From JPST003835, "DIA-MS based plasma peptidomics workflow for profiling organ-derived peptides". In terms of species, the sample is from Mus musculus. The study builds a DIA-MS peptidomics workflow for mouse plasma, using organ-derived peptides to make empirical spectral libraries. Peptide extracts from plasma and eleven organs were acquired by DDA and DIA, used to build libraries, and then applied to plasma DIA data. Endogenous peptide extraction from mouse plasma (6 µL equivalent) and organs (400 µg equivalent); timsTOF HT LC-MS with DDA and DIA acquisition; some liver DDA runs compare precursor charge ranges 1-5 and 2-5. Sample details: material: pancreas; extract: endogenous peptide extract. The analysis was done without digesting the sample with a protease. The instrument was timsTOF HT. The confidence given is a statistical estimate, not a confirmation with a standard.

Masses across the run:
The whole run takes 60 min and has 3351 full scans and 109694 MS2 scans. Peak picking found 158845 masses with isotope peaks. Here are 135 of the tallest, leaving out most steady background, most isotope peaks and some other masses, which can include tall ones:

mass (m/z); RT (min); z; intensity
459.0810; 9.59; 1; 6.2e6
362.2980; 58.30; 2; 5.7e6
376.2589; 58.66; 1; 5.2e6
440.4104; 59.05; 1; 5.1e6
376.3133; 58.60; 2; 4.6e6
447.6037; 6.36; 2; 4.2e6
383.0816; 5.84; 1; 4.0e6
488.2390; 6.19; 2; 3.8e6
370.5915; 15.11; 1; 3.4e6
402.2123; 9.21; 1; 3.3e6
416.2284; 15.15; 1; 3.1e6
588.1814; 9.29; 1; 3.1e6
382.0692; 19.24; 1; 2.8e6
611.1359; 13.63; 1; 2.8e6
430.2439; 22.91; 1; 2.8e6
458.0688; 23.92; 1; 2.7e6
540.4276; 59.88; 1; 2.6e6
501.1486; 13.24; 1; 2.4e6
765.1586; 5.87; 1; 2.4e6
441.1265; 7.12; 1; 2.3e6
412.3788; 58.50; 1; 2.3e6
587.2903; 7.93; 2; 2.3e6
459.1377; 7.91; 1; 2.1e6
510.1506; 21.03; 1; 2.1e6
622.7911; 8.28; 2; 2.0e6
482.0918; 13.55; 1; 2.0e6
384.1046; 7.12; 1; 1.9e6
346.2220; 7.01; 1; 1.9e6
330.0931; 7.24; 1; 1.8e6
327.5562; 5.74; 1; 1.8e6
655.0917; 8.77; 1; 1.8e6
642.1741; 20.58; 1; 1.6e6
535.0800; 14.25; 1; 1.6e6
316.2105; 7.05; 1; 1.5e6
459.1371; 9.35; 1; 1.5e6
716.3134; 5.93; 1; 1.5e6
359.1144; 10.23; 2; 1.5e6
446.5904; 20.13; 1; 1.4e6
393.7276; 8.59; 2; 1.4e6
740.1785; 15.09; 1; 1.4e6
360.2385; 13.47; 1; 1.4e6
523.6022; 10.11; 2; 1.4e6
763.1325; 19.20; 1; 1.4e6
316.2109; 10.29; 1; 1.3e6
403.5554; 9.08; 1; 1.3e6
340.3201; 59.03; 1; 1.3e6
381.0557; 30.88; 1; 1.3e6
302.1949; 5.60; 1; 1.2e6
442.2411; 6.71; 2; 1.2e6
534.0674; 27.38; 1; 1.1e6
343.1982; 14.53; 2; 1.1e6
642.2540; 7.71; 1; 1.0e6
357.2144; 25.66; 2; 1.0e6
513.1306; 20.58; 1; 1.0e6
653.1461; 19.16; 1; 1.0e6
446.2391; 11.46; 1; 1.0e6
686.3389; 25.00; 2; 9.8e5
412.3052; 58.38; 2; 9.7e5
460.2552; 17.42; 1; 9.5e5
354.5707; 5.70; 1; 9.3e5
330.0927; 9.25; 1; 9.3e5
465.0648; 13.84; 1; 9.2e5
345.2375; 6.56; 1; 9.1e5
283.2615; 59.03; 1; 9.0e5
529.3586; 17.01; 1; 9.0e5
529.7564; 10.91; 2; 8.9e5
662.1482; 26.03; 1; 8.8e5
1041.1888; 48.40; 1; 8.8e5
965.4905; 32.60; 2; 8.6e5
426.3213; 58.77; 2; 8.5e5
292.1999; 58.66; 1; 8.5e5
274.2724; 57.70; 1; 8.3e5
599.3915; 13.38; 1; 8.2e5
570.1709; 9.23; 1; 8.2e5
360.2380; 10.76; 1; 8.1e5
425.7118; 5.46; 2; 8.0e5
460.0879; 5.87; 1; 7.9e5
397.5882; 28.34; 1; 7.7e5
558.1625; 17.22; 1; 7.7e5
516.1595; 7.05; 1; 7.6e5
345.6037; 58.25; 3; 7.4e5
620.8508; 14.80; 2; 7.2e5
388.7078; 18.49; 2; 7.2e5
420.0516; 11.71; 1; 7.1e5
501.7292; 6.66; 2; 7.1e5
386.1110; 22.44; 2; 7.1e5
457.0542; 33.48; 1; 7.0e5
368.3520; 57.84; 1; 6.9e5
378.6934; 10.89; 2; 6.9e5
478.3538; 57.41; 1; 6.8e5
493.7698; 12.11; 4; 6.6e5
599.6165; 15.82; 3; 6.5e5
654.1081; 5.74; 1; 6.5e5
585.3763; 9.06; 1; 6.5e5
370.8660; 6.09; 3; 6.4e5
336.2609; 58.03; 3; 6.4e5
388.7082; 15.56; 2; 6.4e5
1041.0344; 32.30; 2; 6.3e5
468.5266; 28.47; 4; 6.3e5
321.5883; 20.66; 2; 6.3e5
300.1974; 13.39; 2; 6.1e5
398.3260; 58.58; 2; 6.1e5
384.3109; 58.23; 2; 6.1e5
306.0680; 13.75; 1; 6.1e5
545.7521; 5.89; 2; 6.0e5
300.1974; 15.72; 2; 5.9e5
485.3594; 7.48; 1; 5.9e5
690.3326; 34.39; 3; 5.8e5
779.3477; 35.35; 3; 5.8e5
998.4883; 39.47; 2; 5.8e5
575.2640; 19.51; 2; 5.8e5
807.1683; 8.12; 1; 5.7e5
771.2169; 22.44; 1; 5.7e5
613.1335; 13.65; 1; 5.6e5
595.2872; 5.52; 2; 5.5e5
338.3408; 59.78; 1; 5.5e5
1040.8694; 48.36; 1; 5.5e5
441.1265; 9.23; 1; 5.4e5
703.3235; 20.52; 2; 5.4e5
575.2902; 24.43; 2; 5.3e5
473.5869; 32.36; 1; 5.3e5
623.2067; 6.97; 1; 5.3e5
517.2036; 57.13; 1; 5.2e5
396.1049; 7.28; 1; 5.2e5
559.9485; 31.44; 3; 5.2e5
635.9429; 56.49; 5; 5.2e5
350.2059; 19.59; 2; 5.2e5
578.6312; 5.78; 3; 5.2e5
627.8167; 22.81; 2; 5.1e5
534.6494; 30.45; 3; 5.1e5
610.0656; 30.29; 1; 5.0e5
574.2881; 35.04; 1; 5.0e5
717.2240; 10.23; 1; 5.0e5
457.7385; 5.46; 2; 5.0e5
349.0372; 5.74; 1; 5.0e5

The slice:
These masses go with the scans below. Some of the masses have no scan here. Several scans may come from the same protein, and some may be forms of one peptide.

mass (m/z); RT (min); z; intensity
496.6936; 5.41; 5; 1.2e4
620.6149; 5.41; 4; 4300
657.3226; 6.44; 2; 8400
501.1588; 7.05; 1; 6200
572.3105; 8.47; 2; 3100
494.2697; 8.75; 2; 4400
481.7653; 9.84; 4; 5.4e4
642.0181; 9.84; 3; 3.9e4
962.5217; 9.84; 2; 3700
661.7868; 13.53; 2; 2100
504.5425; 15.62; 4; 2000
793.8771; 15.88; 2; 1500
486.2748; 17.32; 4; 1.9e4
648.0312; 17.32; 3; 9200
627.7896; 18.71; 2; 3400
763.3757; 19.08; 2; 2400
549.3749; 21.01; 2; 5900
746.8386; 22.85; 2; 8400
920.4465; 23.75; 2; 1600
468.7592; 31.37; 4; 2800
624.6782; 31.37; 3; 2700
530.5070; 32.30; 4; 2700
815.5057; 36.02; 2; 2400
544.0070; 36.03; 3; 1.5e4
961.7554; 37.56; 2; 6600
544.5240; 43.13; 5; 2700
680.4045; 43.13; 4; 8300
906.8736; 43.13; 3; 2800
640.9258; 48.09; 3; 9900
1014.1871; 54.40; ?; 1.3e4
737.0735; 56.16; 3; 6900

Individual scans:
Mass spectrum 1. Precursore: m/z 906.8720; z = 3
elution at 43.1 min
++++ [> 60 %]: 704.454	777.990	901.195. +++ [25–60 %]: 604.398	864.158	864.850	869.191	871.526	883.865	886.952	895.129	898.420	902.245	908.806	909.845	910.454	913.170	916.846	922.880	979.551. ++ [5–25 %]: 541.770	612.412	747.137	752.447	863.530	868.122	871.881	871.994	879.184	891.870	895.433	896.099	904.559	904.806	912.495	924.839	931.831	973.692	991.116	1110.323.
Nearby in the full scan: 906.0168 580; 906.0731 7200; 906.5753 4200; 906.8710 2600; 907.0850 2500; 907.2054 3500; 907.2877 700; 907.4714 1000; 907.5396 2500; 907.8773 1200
Ions assigned: 979.551 -> y8, 612.412 -> b5, 604.398 -> b11++, 704.454 -> b13++ +SL, 777.990 -> b14++ +F, 901.195 -> parent-NH3+++
First choice: KNKLKLALIGQSLFGQEVYSQLLK [60%]
From: Mitochondrial 10-formyltetrahydrofolate dehydrogenase (Aldh1l2, Q8K009), if the peptide is right

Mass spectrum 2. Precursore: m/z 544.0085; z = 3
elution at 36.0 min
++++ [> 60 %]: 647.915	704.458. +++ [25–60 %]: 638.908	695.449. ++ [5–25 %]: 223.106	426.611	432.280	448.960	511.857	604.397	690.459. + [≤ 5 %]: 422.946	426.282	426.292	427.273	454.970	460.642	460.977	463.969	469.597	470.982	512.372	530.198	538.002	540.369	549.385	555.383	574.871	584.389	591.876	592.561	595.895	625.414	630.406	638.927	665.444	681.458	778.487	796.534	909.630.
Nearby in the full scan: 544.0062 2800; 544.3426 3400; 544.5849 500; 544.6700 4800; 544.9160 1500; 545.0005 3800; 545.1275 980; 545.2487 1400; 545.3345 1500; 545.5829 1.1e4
Ions assigned: 223.106 -> y2 +FG, 796.534 -> b7, 909.630 -> b8 +L, 511.857 -> b9++ +I, 540.369 -> b10++ +G, 604.397 -> b11++ +Q, 647.915 -> b12++ +S, 704.458 -> b13++ +L, 595.895 -> b11-NH3++, 638.908 -> b12-H2O++, 695.449 -> b13-H2O++, 538.002 -> parent-H2O+++
First choice: KNKLKLALIGQSLFG [99%]
From: Mitochondrial 10-formyltetrahydrofolate dehydrogenase (Aldh1l2, Q8K009)

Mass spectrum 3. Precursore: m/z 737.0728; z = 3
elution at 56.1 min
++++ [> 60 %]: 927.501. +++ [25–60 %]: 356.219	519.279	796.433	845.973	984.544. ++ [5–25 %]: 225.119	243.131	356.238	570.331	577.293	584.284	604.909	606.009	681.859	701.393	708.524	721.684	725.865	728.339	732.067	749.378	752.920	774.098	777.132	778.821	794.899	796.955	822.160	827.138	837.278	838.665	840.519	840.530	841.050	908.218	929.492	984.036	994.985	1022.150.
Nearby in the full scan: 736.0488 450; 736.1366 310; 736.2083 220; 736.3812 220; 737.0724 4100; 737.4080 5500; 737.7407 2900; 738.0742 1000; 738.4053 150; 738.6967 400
Ions assigned: 840.530 -> y8, 752.920 -> y14++, 796.433 -> y15++ +S, 845.973 -> y16++ +V, 927.501 -> y17++ +Y, 984.036 -> y18++ +L, 243.131 -> b2 +[+42.0106]-SI, 356.219 -> b3 +L, 519.279 -> b4 +Y, 984.544 -> y18++ iso1
First choice: [+42.0106]-SILYVSPHPDAFPSLRALIA [90%]
From: Valine--tRNA ligase (Vars1, Q9Z1Q9)

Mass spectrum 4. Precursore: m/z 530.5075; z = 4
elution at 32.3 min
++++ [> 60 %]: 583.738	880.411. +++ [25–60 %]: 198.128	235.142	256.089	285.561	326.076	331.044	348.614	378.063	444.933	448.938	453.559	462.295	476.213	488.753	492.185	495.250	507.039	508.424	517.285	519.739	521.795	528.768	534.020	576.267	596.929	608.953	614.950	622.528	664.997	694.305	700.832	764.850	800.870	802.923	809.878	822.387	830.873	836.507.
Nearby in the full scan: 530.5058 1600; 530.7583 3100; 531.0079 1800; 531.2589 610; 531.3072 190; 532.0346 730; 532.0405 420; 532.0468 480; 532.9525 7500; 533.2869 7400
Ions assigned: none made
First choice: no reliable match

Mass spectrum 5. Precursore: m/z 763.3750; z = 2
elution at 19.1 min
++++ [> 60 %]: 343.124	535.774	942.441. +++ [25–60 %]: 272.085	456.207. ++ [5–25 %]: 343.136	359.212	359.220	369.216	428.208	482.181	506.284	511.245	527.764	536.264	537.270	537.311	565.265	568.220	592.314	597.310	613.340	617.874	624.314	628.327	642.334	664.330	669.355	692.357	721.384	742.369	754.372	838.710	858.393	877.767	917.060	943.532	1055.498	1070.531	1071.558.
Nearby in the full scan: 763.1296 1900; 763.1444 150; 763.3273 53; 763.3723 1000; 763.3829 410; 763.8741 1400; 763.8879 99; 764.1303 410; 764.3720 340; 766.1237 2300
Ions assigned: none made
First choice: unassigned

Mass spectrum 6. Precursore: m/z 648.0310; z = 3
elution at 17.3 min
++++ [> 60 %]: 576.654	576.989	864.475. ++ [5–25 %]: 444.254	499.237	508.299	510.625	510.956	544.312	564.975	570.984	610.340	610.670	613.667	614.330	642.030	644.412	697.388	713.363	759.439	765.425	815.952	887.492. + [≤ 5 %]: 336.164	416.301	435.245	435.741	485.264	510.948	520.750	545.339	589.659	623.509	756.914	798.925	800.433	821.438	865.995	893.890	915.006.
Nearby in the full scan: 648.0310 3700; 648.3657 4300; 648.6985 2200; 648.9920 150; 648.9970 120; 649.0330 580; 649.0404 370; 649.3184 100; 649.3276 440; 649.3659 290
Ions assigned: 416.301 -> y3 +RLK, 545.339 -> y4 +E, 644.412 -> y5 +V, 759.439 -> y6 +D, 887.492 -> y7 +Q, 444.254 -> y7++, 508.299 -> y8++ +K, 765.425 -> y12++, 815.952 -> y13++ +T, 864.475 -> y14++ +P, 576.654 -> y14+++, 915.006 -> y15++ +T, 610.340 -> y15+++, 713.363 -> b6, 435.245 -> y7-H2O++, 435.741 -> y7-NH3++, 756.914 -> y12-NH3++, 642.030 -> parent-H2O+++, 576.989 -> y14+++ iso1, 610.670 -> y15+++ iso1
First choice: LTPTHYLTKQDVERLK [99%]
From: Dolichyl-diphosphooligosaccharide--protein glycosyltransferase subunit 2 (Rpn2, Q9DBG6)

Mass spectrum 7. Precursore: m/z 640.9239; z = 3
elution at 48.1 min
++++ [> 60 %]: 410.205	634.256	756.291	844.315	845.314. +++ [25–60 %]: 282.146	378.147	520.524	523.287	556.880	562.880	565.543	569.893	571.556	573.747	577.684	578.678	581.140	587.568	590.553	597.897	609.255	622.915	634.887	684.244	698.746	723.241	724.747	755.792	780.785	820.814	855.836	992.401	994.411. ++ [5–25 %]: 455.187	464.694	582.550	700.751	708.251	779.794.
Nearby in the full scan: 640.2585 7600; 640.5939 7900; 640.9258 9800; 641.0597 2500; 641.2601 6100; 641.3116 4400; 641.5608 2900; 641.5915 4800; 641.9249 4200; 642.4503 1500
Ions assigned: none made
First choice: no peptide assigned

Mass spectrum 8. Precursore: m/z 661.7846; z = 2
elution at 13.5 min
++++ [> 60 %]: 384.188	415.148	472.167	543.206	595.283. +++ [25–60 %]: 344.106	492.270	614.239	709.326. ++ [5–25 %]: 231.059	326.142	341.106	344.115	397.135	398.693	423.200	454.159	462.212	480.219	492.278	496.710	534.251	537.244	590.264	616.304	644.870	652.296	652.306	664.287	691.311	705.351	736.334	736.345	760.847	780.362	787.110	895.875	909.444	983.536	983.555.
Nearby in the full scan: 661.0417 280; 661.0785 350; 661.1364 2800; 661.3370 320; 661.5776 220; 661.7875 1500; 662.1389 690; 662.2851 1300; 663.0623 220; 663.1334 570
Ions assigned: 384.188 -> y5, 595.283 -> y8 +PGG, 652.306 -> y9 +G, 709.326 -> y10 +G, 780.362 -> y11 +A, 344.106 -> b3 +[+42.0106]-ADD, 415.148 -> b4 +A, 472.167 -> b5 +G, 543.206 -> b6 +A, 614.239 -> b7 +A, 397.135 -> b4-H2O, 454.159 -> b5-H2O, 231.059 -> DD internal, 423.200 -> PGGPGG internal
First choice: [+42.0106]-ADDAGAAGGPGGPGGPG [99%]
From: Small ribosomal subunit protein uS5 (Rps2, P25444)

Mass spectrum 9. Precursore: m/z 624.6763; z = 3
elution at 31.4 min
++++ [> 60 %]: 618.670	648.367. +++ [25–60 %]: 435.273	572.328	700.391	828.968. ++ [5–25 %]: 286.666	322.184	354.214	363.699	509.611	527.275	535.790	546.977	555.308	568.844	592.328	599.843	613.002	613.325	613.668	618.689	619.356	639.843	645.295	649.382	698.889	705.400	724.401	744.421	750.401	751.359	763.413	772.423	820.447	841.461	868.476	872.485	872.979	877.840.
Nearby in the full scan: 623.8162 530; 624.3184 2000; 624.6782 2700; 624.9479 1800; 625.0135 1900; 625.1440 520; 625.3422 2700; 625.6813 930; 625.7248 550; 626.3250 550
Ions assigned: 322.184 -> y2 +FR, 435.273 -> y3 +L, 572.328 -> y4 +H, 286.666 -> y4++, 700.391 -> y5 +Q, 535.790 -> y8++ +QEI, 599.843 -> y9++ +K, 648.367 -> y10++ +P, 698.889 -> y11++ +T, 772.423 -> y12++ +F, 828.968 -> y13++ +L, 872.485 -> y14++ +S, 555.308 -> y4-NH3, 527.275 -> y8-NH3++, 639.843 -> y10-NH3++, 763.413 -> y12-H2O++, 820.447 -> y13-NH3++, 618.670 -> parent-H2O+++, 354.214 -> PKQ internal, 724.401 -> PKQEIQ internal, 872.979 -> y14++ iso1
First choice: QSLFTPKQEIQHLFR [99%]
From: Dolichyl-diphosphooligosaccharide--protein glycosyltransferase subunit 2 (Rpn2, Q9DBG6)

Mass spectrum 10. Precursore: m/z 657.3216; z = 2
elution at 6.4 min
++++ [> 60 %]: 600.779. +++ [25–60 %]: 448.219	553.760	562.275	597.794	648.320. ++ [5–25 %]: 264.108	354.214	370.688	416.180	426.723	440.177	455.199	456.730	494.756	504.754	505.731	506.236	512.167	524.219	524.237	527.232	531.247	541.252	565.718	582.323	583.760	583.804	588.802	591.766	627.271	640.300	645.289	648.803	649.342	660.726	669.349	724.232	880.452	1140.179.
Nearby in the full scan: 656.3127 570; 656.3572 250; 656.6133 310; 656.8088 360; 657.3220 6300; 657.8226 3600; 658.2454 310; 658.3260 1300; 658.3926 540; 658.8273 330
Ions assigned: 645.289 -> y6, 600.779 -> y11++, 582.323 -> b5, 669.349 -> b6 +S, 880.452 -> b8 +PN, 504.754 -> b9++ +Q, 562.275 -> b10++ +D, 597.794 -> b11++ +A, 416.180 -> y4-H2O, 627.271 -> y6-H2O, 591.766 -> y11-H2O++, 553.760 -> b10-NH3++, 648.320 -> parent-H2O++, 648.803 -> parent-NH3++, 354.214 -> PQK internal
First choice: LPQKDSPNQDAT [99%]
From: Fibroblast growth factor 21 (Fgf21, Q9JJN1)

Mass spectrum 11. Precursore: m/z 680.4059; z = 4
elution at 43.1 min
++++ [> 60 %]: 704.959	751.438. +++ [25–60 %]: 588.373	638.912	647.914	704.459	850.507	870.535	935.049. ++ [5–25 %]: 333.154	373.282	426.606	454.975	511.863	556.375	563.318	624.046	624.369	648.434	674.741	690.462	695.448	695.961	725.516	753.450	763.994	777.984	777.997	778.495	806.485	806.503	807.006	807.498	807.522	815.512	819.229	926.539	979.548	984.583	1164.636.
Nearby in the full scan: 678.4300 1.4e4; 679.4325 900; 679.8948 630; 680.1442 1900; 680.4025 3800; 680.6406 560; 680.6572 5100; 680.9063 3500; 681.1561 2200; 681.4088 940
Against scan 2, this peptide measures about 1088.59 Da heavier. Recurring here: scan 2's b9++, b12++ and b13++.
Ions assigned: 373.282 -> y3 +LLK, 588.373 -> y5 +SQ, 751.438 -> y6 +Y, 850.507 -> y7 +V, 979.548 -> y8 +E, 1164.636 -> y10 +GQ, 725.516 -> b6, 511.863 -> b9++ +ALI, 647.914 -> b12++ +GQS, 704.459 -> b13++ +L, 777.984 -> b14++ +F, 806.503 -> b15++ +G, 870.535 -> b16++ +Q, 935.049 -> b17++ +E, 984.583 -> b18++ +V, 638.912 -> b12-H2O++, 695.448 -> b13-H2O++, 926.539 -> b17-NH3++, 704.959 -> b13++ iso1, 807.006 -> b15++ iso1
First choice: KNKLKLALIGQSLFGQEVYSQLLK [90%]
From: Mitochondrial 10-formyltetrahydrofolate dehydrogenase (Aldh1l2, Q8K009)

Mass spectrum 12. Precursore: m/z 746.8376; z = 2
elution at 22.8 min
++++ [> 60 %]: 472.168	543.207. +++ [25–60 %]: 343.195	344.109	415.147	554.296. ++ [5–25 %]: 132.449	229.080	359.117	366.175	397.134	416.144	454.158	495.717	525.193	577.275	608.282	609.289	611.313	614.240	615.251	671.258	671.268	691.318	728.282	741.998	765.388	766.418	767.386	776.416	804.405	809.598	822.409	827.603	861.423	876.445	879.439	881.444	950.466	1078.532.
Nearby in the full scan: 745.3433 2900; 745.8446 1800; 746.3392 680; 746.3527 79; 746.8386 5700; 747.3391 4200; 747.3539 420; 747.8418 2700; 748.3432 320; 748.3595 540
Relative to scan 8, this peptide measures about 170.11 Da heavier. Shared peaks include scan 8's b3, b4, b5, b6 and b7. Shifted by that mass: scan 8's y5 to 554.296 (y7 here), y8 to 765.388 (y10 here), y9 to 822.409 (y11 here), y10 to 879.439 (y12 here), y11 to 950.466 (y13 here).
Ions assigned: 343.195 -> y4, 554.296 -> y7 +PGG, 611.313 -> y8 +G, 765.388 -> y10 +PG, 822.409 -> y11 +G, 879.439 -> y12 +G, 950.466 -> y13 +A, 1078.532 -> y15 +GA, 229.080 -> b2 +[+42.0106]-AD, 344.109 -> b3 +D, 415.147 -> b4 +A, 472.168 -> b5 +G, 543.207 -> b6 +A, 614.240 -> b7 +A, 671.268 -> b8 +G, 728.282 -> b9 +G, 397.134 -> b4-H2O, 454.158 -> b5-H2O, 525.193 -> b6-H2O, 359.117 -> DDAG internal, 366.175 -> PGGPG internal
First choice: [+42.0106]-ADDAGAAGGPGGPGGPGLG [99%]
From: Small ribosomal subunit protein uS5 (Rps2, P25444)

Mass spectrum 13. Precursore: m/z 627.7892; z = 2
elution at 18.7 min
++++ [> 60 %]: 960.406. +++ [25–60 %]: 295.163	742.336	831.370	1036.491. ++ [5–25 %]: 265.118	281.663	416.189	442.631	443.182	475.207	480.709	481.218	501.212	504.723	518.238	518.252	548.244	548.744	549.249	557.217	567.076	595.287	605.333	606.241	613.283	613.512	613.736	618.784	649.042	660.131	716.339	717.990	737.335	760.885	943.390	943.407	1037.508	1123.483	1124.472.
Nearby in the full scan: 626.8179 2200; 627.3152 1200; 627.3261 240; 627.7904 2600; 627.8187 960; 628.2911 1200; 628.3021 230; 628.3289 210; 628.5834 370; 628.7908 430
Ions assigned: 295.163 -> y2 +YL, 737.335 -> y6, 1036.491 -> y9 +GKN, 518.238 -> b5, 716.339 -> b7 +PT, 831.370 -> b8 +D, 416.189 -> b8++, 960.406 -> b9 +E, 480.709 -> b9++, 1123.483 -> b10 +Y, 501.212 -> b5-NH3, 943.390 -> b9-NH3, 618.784 -> parent-H2O++, 606.241 -> PTDEY internal
First choice: SMGKNPTDEYL [99%]
From: Myosin, light chain 12A, regulatory, non-sarcomeric (Myl12a, Q6ZWQ9)

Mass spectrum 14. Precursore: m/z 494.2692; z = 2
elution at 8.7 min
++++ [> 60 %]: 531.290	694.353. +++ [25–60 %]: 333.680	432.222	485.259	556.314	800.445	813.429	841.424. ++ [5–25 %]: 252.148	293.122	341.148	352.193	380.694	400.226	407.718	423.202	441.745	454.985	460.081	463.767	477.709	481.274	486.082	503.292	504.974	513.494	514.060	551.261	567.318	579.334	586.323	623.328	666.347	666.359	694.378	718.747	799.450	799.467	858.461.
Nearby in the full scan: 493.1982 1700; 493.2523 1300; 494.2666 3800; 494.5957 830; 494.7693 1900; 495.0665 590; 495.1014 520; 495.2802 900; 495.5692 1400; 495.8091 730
Ions assigned: 556.314 -> y4, 799.450 -> y6 +SR, 400.226 -> y6++, 432.222 -> b4, 531.290 -> b5 +V, 694.353 -> b6 +Y, 841.424 -> b7 +F, 441.745 -> y7-H2O++, 503.292 -> a5, 666.359 -> a6, 813.429 -> a7, 485.259 -> parent-H2O++
First choice: STSRVYFK [99%]
From: Mitochondrial 10-formyltetrahydrofolate dehydrogenase (Aldh1l2, Q8K009)

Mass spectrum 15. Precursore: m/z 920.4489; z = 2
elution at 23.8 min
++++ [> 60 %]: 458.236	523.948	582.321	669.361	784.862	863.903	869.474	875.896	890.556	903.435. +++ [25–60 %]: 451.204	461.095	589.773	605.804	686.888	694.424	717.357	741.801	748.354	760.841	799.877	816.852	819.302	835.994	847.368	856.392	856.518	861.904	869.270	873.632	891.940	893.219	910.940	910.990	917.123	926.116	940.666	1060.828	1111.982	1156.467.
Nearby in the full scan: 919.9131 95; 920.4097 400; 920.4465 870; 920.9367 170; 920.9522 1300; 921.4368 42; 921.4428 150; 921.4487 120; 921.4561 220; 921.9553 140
Against scan 10, this peptide measures about 526.25 Da heavier. The peaks in common include that scan's b5 and b6. Moved by the same mass, divided by the ion's charge: that scan's y11++ to 863.903 (y16++ here).
Ions assigned: 458.236 -> y4, 717.357 -> y7 +ATS, 863.903 -> y16++, 582.321 -> b5, 669.361 -> b6 +S, 784.862 -> b14++, 861.904 -> b16++ +GP
First choice: LPQKDSPNQDATSWGPV [90%]
From: Fibroblast growth factor 21 (Fgf21, Q9JJN1)

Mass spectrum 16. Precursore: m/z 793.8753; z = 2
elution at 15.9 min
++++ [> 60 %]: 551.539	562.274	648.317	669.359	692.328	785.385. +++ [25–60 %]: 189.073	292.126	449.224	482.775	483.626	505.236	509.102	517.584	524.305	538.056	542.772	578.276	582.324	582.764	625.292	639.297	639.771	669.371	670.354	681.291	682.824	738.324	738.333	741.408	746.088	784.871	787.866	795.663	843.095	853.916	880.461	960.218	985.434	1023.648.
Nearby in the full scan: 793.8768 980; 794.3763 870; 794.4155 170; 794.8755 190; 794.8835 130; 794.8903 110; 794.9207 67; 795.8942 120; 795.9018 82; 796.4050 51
Against scan 10, the neutral mass is about 273.11 Da heavier. The peaks in common include scan 10's b5, b6, b8 and b10++.
Ions assigned: 292.126 -> y2 +SW, 582.324 -> b5, 669.359 -> b6 +S, 880.461 -> b8 +PN, 562.274 -> b10++ +QD, 648.317 -> b12++ +AT, 682.824 -> b13-H2O++, 784.871 -> parent-H2O++
First choice: LPQKDSPNQDATSW [90%]
From: Fibroblast growth factor 21 (Fgf21, Q9JJN1)

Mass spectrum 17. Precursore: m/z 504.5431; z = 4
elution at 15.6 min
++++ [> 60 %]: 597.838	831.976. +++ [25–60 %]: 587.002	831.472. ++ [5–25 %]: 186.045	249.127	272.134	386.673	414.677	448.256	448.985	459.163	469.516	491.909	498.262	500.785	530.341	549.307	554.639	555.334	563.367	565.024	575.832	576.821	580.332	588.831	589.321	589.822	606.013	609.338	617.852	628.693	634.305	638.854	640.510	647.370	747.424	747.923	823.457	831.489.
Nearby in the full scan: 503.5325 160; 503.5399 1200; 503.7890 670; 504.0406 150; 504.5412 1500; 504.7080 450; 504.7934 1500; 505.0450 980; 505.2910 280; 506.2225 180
Ions assigned: 549.307 -> y8++, 597.838 -> y9++ +P, 647.370 -> y10++ +V, 747.424 -> y12++ +SI, 831.472 -> y14++ +PA, 587.002 -> y15+++ +P, 606.013 -> y16+++ +G, 609.338 -> b7, 588.831 -> y9-H2O++, 589.321 -> y9-NH3++, 638.854 -> y10-NH3++, 589.822 -> y9-NH3++ iso1, 747.923 -> y12++ iso1, 831.976 -> y14++ iso1
First choice: KAGPPASIVPLMRQHRTR [90%]
From: Serine/threonine-protein kinase PAK 4 (Pak4, Q8BTW9)

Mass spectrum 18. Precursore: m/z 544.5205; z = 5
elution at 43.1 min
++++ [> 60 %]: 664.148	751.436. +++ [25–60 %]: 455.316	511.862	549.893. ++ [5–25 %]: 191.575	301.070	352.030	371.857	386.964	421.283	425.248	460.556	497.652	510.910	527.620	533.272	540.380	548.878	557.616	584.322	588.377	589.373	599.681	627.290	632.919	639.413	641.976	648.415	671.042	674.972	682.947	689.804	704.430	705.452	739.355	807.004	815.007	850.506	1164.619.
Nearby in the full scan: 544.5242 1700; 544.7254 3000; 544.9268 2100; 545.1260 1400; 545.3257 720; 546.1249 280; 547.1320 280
The same neutral mass as scan 11, in a different charge state and at about the same time. Recurring here: scan 11's b9++, y5, y6, y7 and y10.
Ions assigned: 588.377 -> y5, 751.436 -> y6 +Y, 850.506 -> y7 +V, 1164.619 -> y10 +GQE, 455.316 -> b8++, 511.862 -> b9++ +I, 639.413 -> b12-NH3++
First choice: KNKLKLALIGQSLFGQEVYSQLLK [90%]
From: Mitochondrial 10-formyltetrahydrofolate dehydrogenase (Aldh1l2, Q8K009)

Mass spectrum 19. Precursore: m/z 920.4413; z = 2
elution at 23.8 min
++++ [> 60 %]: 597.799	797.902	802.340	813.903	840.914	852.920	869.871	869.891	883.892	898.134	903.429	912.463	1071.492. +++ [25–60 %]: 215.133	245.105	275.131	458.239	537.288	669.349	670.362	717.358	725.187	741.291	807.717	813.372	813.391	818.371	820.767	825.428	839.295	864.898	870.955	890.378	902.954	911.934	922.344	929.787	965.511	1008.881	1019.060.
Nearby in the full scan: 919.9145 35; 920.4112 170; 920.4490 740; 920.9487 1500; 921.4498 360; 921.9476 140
Same precursor as scan 15 and at about the same time. Recurring here: that scan's b6, y4 and y7.
Ions assigned: 458.239 -> y4, 717.358 -> y7 +ATS, 669.349 -> b6, 597.799 -> b11++, 813.372 -> b15++, 911.934 -> parent-NH3++
First choice: LPQKDSPNQDATSWGPV [60%]
From: Fibroblast growth factor 21 (Fgf21, Q9JJN1), if the peptide is right

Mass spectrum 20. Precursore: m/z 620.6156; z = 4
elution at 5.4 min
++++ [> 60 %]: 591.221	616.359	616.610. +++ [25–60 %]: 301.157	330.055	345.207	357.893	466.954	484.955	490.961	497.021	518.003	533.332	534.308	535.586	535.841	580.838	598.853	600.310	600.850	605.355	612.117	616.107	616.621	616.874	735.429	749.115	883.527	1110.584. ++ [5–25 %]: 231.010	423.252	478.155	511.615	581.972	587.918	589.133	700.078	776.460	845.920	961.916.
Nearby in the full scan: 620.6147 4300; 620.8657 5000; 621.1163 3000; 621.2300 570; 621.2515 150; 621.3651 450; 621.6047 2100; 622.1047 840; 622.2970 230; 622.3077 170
Ions assigned: 345.207 -> y6++, 423.252 -> y7++ +R, 535.841 -> y9++ +PK, 466.954 -> y12+++ +KAE, 735.429 -> y13++ +A, 700.078 -> y20+++, 605.355 -> b12++, 616.107 -> parent-H2O++++, 616.359 -> parent-NH3++++, 616.610 -> parent-NH3++++ iso1
First choice: PKRKVSADGAAKAEPKRRSARLS [90%]
From: Non-histone chromosomal protein HMG-14 (Hmgn1, P18608)

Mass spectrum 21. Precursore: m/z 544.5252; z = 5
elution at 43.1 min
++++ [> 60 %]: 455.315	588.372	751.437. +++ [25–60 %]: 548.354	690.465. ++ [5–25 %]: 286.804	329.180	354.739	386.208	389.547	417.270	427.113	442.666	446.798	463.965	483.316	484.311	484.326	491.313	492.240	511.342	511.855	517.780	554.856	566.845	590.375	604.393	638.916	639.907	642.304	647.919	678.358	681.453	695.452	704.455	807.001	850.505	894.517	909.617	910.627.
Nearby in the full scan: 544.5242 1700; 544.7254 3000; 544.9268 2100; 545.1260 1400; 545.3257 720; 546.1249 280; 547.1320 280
The same neutral mass as scan 11, at another charge and at about the same time. Shared peaks include scan 11's b9++, b12++, b13++, y5, y6 and y7.
Ions assigned: 588.372 -> y5, 751.437 -> y6 +Y, 850.505 -> y7 +V, 484.326 -> b4, 909.617 -> b8, 455.315 -> b8++, 511.855 -> b9++ +I, 604.393 -> b11++ +GQ, 647.919 -> b12++ +S, 704.455 -> b13++ +L, 484.311 -> y4-NH3, 354.739 -> b6-NH3++, 446.798 -> b8-NH3++, 638.916 -> b12-H2O++, 695.452 -> b13-H2O++, 329.180 -> QSL internal, 910.627 -> b8 iso1
First choice: KNKLKLALIGQSLFGQEVYSQLLK [90%]
From: Mitochondrial 10-formyltetrahydrofolate dehydrogenase (Aldh1l2, Q8K009)

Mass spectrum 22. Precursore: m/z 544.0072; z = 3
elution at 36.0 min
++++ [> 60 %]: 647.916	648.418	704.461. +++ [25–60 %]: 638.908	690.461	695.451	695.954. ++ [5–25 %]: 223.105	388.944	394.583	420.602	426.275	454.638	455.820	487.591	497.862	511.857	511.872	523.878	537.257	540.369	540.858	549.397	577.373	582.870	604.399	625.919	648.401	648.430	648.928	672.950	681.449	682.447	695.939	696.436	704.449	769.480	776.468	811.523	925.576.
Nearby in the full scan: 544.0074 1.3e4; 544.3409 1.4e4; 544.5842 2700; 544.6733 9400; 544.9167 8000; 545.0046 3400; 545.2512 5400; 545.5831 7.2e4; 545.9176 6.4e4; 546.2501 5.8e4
The same precursor as scan 2 and at about the same time. Recurring here: that scan's b9++, b10++, b11++, b12++, b13++ and y2.
Ions assigned: 223.105 -> y2 +FG, 511.857 -> b9++, 540.369 -> b10++ +G, 604.399 -> b11++ +Q, 647.916 -> b12++ +S, 704.461 -> b13++ +L, 638.908 -> b12-H2O++, 695.451 -> b13-H2O++, 695.939 -> b13-NH3++, 769.480 -> b14-NH3++, 648.418 -> b12++ iso1, 695.954 -> b13-H2O++ iso1, 696.436 -> b13-NH3++ iso1
First choice: KNKLKLALIGQSLFG [90%]
From: Mitochondrial 10-formyltetrahydrofolate dehydrogenase (Aldh1l2, Q8K009)

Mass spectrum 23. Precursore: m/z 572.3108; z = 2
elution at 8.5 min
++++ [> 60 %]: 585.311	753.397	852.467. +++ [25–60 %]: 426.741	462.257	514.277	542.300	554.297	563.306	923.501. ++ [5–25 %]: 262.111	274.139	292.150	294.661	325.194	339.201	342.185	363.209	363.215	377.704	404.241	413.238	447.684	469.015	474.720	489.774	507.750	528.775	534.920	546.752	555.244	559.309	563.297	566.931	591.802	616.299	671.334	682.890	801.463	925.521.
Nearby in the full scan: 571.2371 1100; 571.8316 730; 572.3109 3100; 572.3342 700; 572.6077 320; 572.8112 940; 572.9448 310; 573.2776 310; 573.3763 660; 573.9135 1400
Ions assigned: 292.150 -> y3 +ATT, 462.257 -> y5 +AV, 559.309 -> y6 +P, 514.277 -> b4, 585.311 -> b5 +A, 753.397 -> b7 +PA, 852.467 -> b8 +V, 426.741 -> b8++, 923.501 -> b9 +A, 274.139 -> y3-H2O, 563.306 -> parent-H2O++, 339.201 -> APAV internal
First choice: QRTQAPAVATT [99%]
From: Small ribosomal subunit protein uS5 (Rps2, P25444)

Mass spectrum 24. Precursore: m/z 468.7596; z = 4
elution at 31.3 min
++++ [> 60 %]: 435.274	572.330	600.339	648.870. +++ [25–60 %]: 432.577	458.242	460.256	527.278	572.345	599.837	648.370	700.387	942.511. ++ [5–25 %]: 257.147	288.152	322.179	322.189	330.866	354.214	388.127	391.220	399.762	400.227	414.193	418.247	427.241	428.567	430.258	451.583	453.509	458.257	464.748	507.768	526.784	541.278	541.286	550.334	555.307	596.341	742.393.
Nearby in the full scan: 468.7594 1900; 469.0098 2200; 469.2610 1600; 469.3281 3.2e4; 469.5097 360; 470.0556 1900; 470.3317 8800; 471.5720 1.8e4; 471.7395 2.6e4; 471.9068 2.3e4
The same neutral mass as scan 9, at another charge and at about the same time. Recurring here: that scan's y2, y3, y4, y5, y9++ and y10++.
Ions assigned: 322.189 -> y2 +FR, 435.274 -> y3 +L, 572.330 -> y4 +H, 700.387 -> y5 +Q, 942.511 -> y7 +EI, 599.837 -> y9++ +KQ, 400.227 -> y9+++, 648.370 -> y10++ +P, 432.577 -> y10+++, 418.247 -> y3-NH3, 555.307 -> y4-NH3, 526.784 -> y8-H2O++, 527.278 -> y8-NH3++, 458.242 -> b4-H2O, 354.214 -> PKQ internal, 596.341 -> PKQEI internal, 600.339 -> y9++ iso1
First choice: QSLFTPKQEIQHLFR [99%]
From: Dolichyl-diphosphooligosaccharide--protein glycosyltransferase subunit 2 (Rpn2, Q9DBG6)

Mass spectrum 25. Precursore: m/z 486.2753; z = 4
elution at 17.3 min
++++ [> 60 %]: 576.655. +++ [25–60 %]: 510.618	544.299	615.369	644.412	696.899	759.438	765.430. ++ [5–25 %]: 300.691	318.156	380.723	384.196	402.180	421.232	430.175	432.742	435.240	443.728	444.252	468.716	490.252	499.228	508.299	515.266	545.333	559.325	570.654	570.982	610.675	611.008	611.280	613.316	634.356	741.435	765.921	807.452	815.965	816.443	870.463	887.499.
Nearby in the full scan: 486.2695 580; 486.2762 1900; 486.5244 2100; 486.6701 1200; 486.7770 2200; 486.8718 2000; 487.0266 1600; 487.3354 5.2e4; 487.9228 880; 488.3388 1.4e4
The same neutral mass as scan 6, in a different charge state and at about the same time. Recurring here: that scan's y5, y6, y7, y7++, y8++, y12++, y13++ and y14+++.
Ions assigned: 644.412 -> y5, 759.438 -> y6 +D, 887.499 -> y7 +Q, 444.252 -> y7++, 508.299 -> y8++ +K, 615.369 -> y10++ +LT, 696.899 -> y11++ +Y, 765.430 -> y12++ +H, 510.618 -> y12+++, 815.965 -> y13++ +T, 544.299 -> y13+++, 576.655 -> y14+++ +P, 432.742 -> y14++++, 741.435 -> y6-H2O, 870.463 -> y7-NH3, 435.240 -> y7-H2O++, 402.180 -> THY internal, 499.228 -> PTHY internal, 515.266 -> THYL internal
First choice: LTPTHYLTKQDVERLK [99%]
From: Dolichyl-diphosphooligosaccharide--protein glycosyltransferase subunit 2 (Rpn2, Q9DBG6)

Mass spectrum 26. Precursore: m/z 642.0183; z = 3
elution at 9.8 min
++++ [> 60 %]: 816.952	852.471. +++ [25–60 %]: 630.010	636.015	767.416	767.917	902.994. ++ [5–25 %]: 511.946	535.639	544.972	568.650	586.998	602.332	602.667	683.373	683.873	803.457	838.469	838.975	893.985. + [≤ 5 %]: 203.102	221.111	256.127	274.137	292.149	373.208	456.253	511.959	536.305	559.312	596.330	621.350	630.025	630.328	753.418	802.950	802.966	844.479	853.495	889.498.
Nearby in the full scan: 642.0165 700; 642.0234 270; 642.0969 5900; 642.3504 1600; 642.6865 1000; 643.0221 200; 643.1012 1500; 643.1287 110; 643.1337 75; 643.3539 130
Against scan 23, the neutral mass is about 780.43 Da heavier. Recurring here: that scan's y3 and y6. Shifted by that mass, divided by the ion's charge: scan 23's b8++ to 816.952 (b15++ here).
Ions assigned: 221.111 -> y2 +TT, 292.149 -> y3 +A, 559.312 -> y6 +PAV, 683.373 -> b12++, 767.416 -> b14++ +PA, 816.952 -> b15++ +V, 852.471 -> b16++ +A, 902.994 -> b17++ +T, 203.102 -> y2-H2O, 274.137 -> y3-H2O, 373.208 -> y4-H2O, 893.985 -> b17-H2O++, 636.015 -> parent-H2O+++, 683.873 -> b12++ iso1, 767.917 -> b14++ iso1
First choice: THTRVSVQRTQAPAVATT [90%]
From: Small ribosomal subunit protein uS5 (Rps2, P25444)

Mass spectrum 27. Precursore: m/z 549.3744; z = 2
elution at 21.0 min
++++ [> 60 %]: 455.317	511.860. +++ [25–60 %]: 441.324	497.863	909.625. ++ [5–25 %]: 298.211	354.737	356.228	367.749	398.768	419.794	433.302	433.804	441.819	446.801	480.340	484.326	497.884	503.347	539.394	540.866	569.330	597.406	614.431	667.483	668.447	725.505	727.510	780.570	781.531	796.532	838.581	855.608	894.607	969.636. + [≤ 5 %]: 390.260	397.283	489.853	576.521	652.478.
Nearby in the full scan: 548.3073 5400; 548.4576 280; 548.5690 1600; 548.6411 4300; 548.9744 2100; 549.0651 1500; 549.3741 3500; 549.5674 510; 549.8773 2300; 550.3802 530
Relative to scan 2, the neutral mass is about 532.27 Da lighter. Shared peaks include that scan's b7, b8 and b9++.
Ions assigned: 614.431 -> y6, 727.510 -> y7 +L, 855.608 -> y8 +K, 969.636 -> y9 +N, 484.326 -> b4, 725.505 -> b6 +KL, 796.532 -> b7 +A, 398.768 -> b7++, 909.625 -> b8 +L, 455.317 -> b8++, 511.860 -> b9++ +I, 597.406 -> y6-NH3, 838.581 -> y8-NH3, 419.794 -> y8-NH3++, 354.737 -> b6-NH3++, 390.260 -> b7-NH3++, 446.801 -> b8-NH3++, 503.347 -> b9-NH3++, 540.866 -> parent-NH3++, 298.211 -> LAL internal, 356.228 -> NKL internal
First choice: KNKLKLALIG [99%]
From: Mitochondrial 10-formyltetrahydrofolate dehydrogenase (Aldh1l2, Q8K009)

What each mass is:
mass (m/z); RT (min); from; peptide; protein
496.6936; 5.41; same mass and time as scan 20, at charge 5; PKRKVSADGAAKAEPKRRSARLS; Hmgn1
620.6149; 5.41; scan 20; PKRKVSADGAAKAEPKRRSARLS; Hmgn1
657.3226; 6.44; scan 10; LPQKDSPNQDAT; Fgf21
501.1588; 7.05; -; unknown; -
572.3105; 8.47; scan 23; QRTQAPAVATT; Rps2
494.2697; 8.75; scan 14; STSRVYFK; Aldh1l2
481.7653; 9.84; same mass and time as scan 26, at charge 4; THTRVSVQRTQAPAVATT; Rps2
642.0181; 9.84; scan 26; THTRVSVQRTQAPAVATT; Rps2
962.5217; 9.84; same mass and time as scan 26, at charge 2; THTRVSVQRTQAPAVATT; Rps2
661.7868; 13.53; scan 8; [+42.0106]-ADDAGAAGGPGGPGGPG; Rps2
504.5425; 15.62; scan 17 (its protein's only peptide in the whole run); KAGPPASIVPLMRQHRTR; Pak4 (rests on one peptide)
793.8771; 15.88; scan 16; LPQKDSPNQDATSW; Fgf21
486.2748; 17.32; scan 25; LTPTHYLTKQDVERLK; Rpn2
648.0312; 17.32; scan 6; LTPTHYLTKQDVERLK; Rpn2
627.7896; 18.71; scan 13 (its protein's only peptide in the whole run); SMGKNPTDEYL; Myl12a (rests on one peptide)
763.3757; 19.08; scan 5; unknown; -
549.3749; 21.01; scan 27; KNKLKLALIG; Aldh1l2
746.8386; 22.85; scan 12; [+42.0106]-ADDAGAAGGPGGPGGPGLG; Rps2
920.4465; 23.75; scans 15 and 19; LPQKDSPNQDATSWGPV; Fgf21
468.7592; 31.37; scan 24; QSLFTPKQEIQHLFR; Rpn2
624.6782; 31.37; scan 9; QSLFTPKQEIQHLFR; Rpn2
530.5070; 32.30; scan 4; unknown; -
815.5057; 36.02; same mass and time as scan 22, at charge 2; KNKLKLALIGQSLFG; Aldh1l2
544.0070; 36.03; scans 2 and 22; KNKLKLALIGQSLFG; Aldh1l2
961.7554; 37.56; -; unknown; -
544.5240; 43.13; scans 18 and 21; KNKLKLALIGQSLFGQEVYSQLLK; Aldh1l2
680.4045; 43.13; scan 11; KNKLKLALIGQSLFGQEVYSQLLK; Aldh1l2
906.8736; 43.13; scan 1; KNKLKLALIGQSLFGQEVYSQLLK (uncertain); Aldh1l2, if the peptide is right
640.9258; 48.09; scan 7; unknown; -
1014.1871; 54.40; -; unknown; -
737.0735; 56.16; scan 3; [+42.0106]-SILYVSPHPDAFPSLRALIA; Vars1

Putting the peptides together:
- Scans 2, 11, 14, 18, 21, 22 and 27: 4 peptides of Mitochondrial 10-formyltetrahydrofolate dehydrogenase (Aldh1l2, Q8K009). These scans cover residues 13-43 of its 923 residues. Scan 1 may belong here too.
- Scans 6, 9, 24 and 25: 2 peptides of Dolichyl-diphosphooligosaccharide--protein glycosyltransferase subunit 2 (Rpn2, Q9DBG6). These scans cover residues 23-38 and 517-531 of its 631 residues.
- Scans 8, 12, 23 and 26: 4 peptides of Small ribosomal subunit protein uS5 (Rps2, P25444). These scans cover residues 2-20 and 276-293 of its 293 residues.
- Scans 10, 15 and 16: 3 peptides of Fibroblast growth factor 21 (Fgf21, Q9JJN1). These scans cover residues 147-163 of its 210 residues. Scan 19 may belong here too.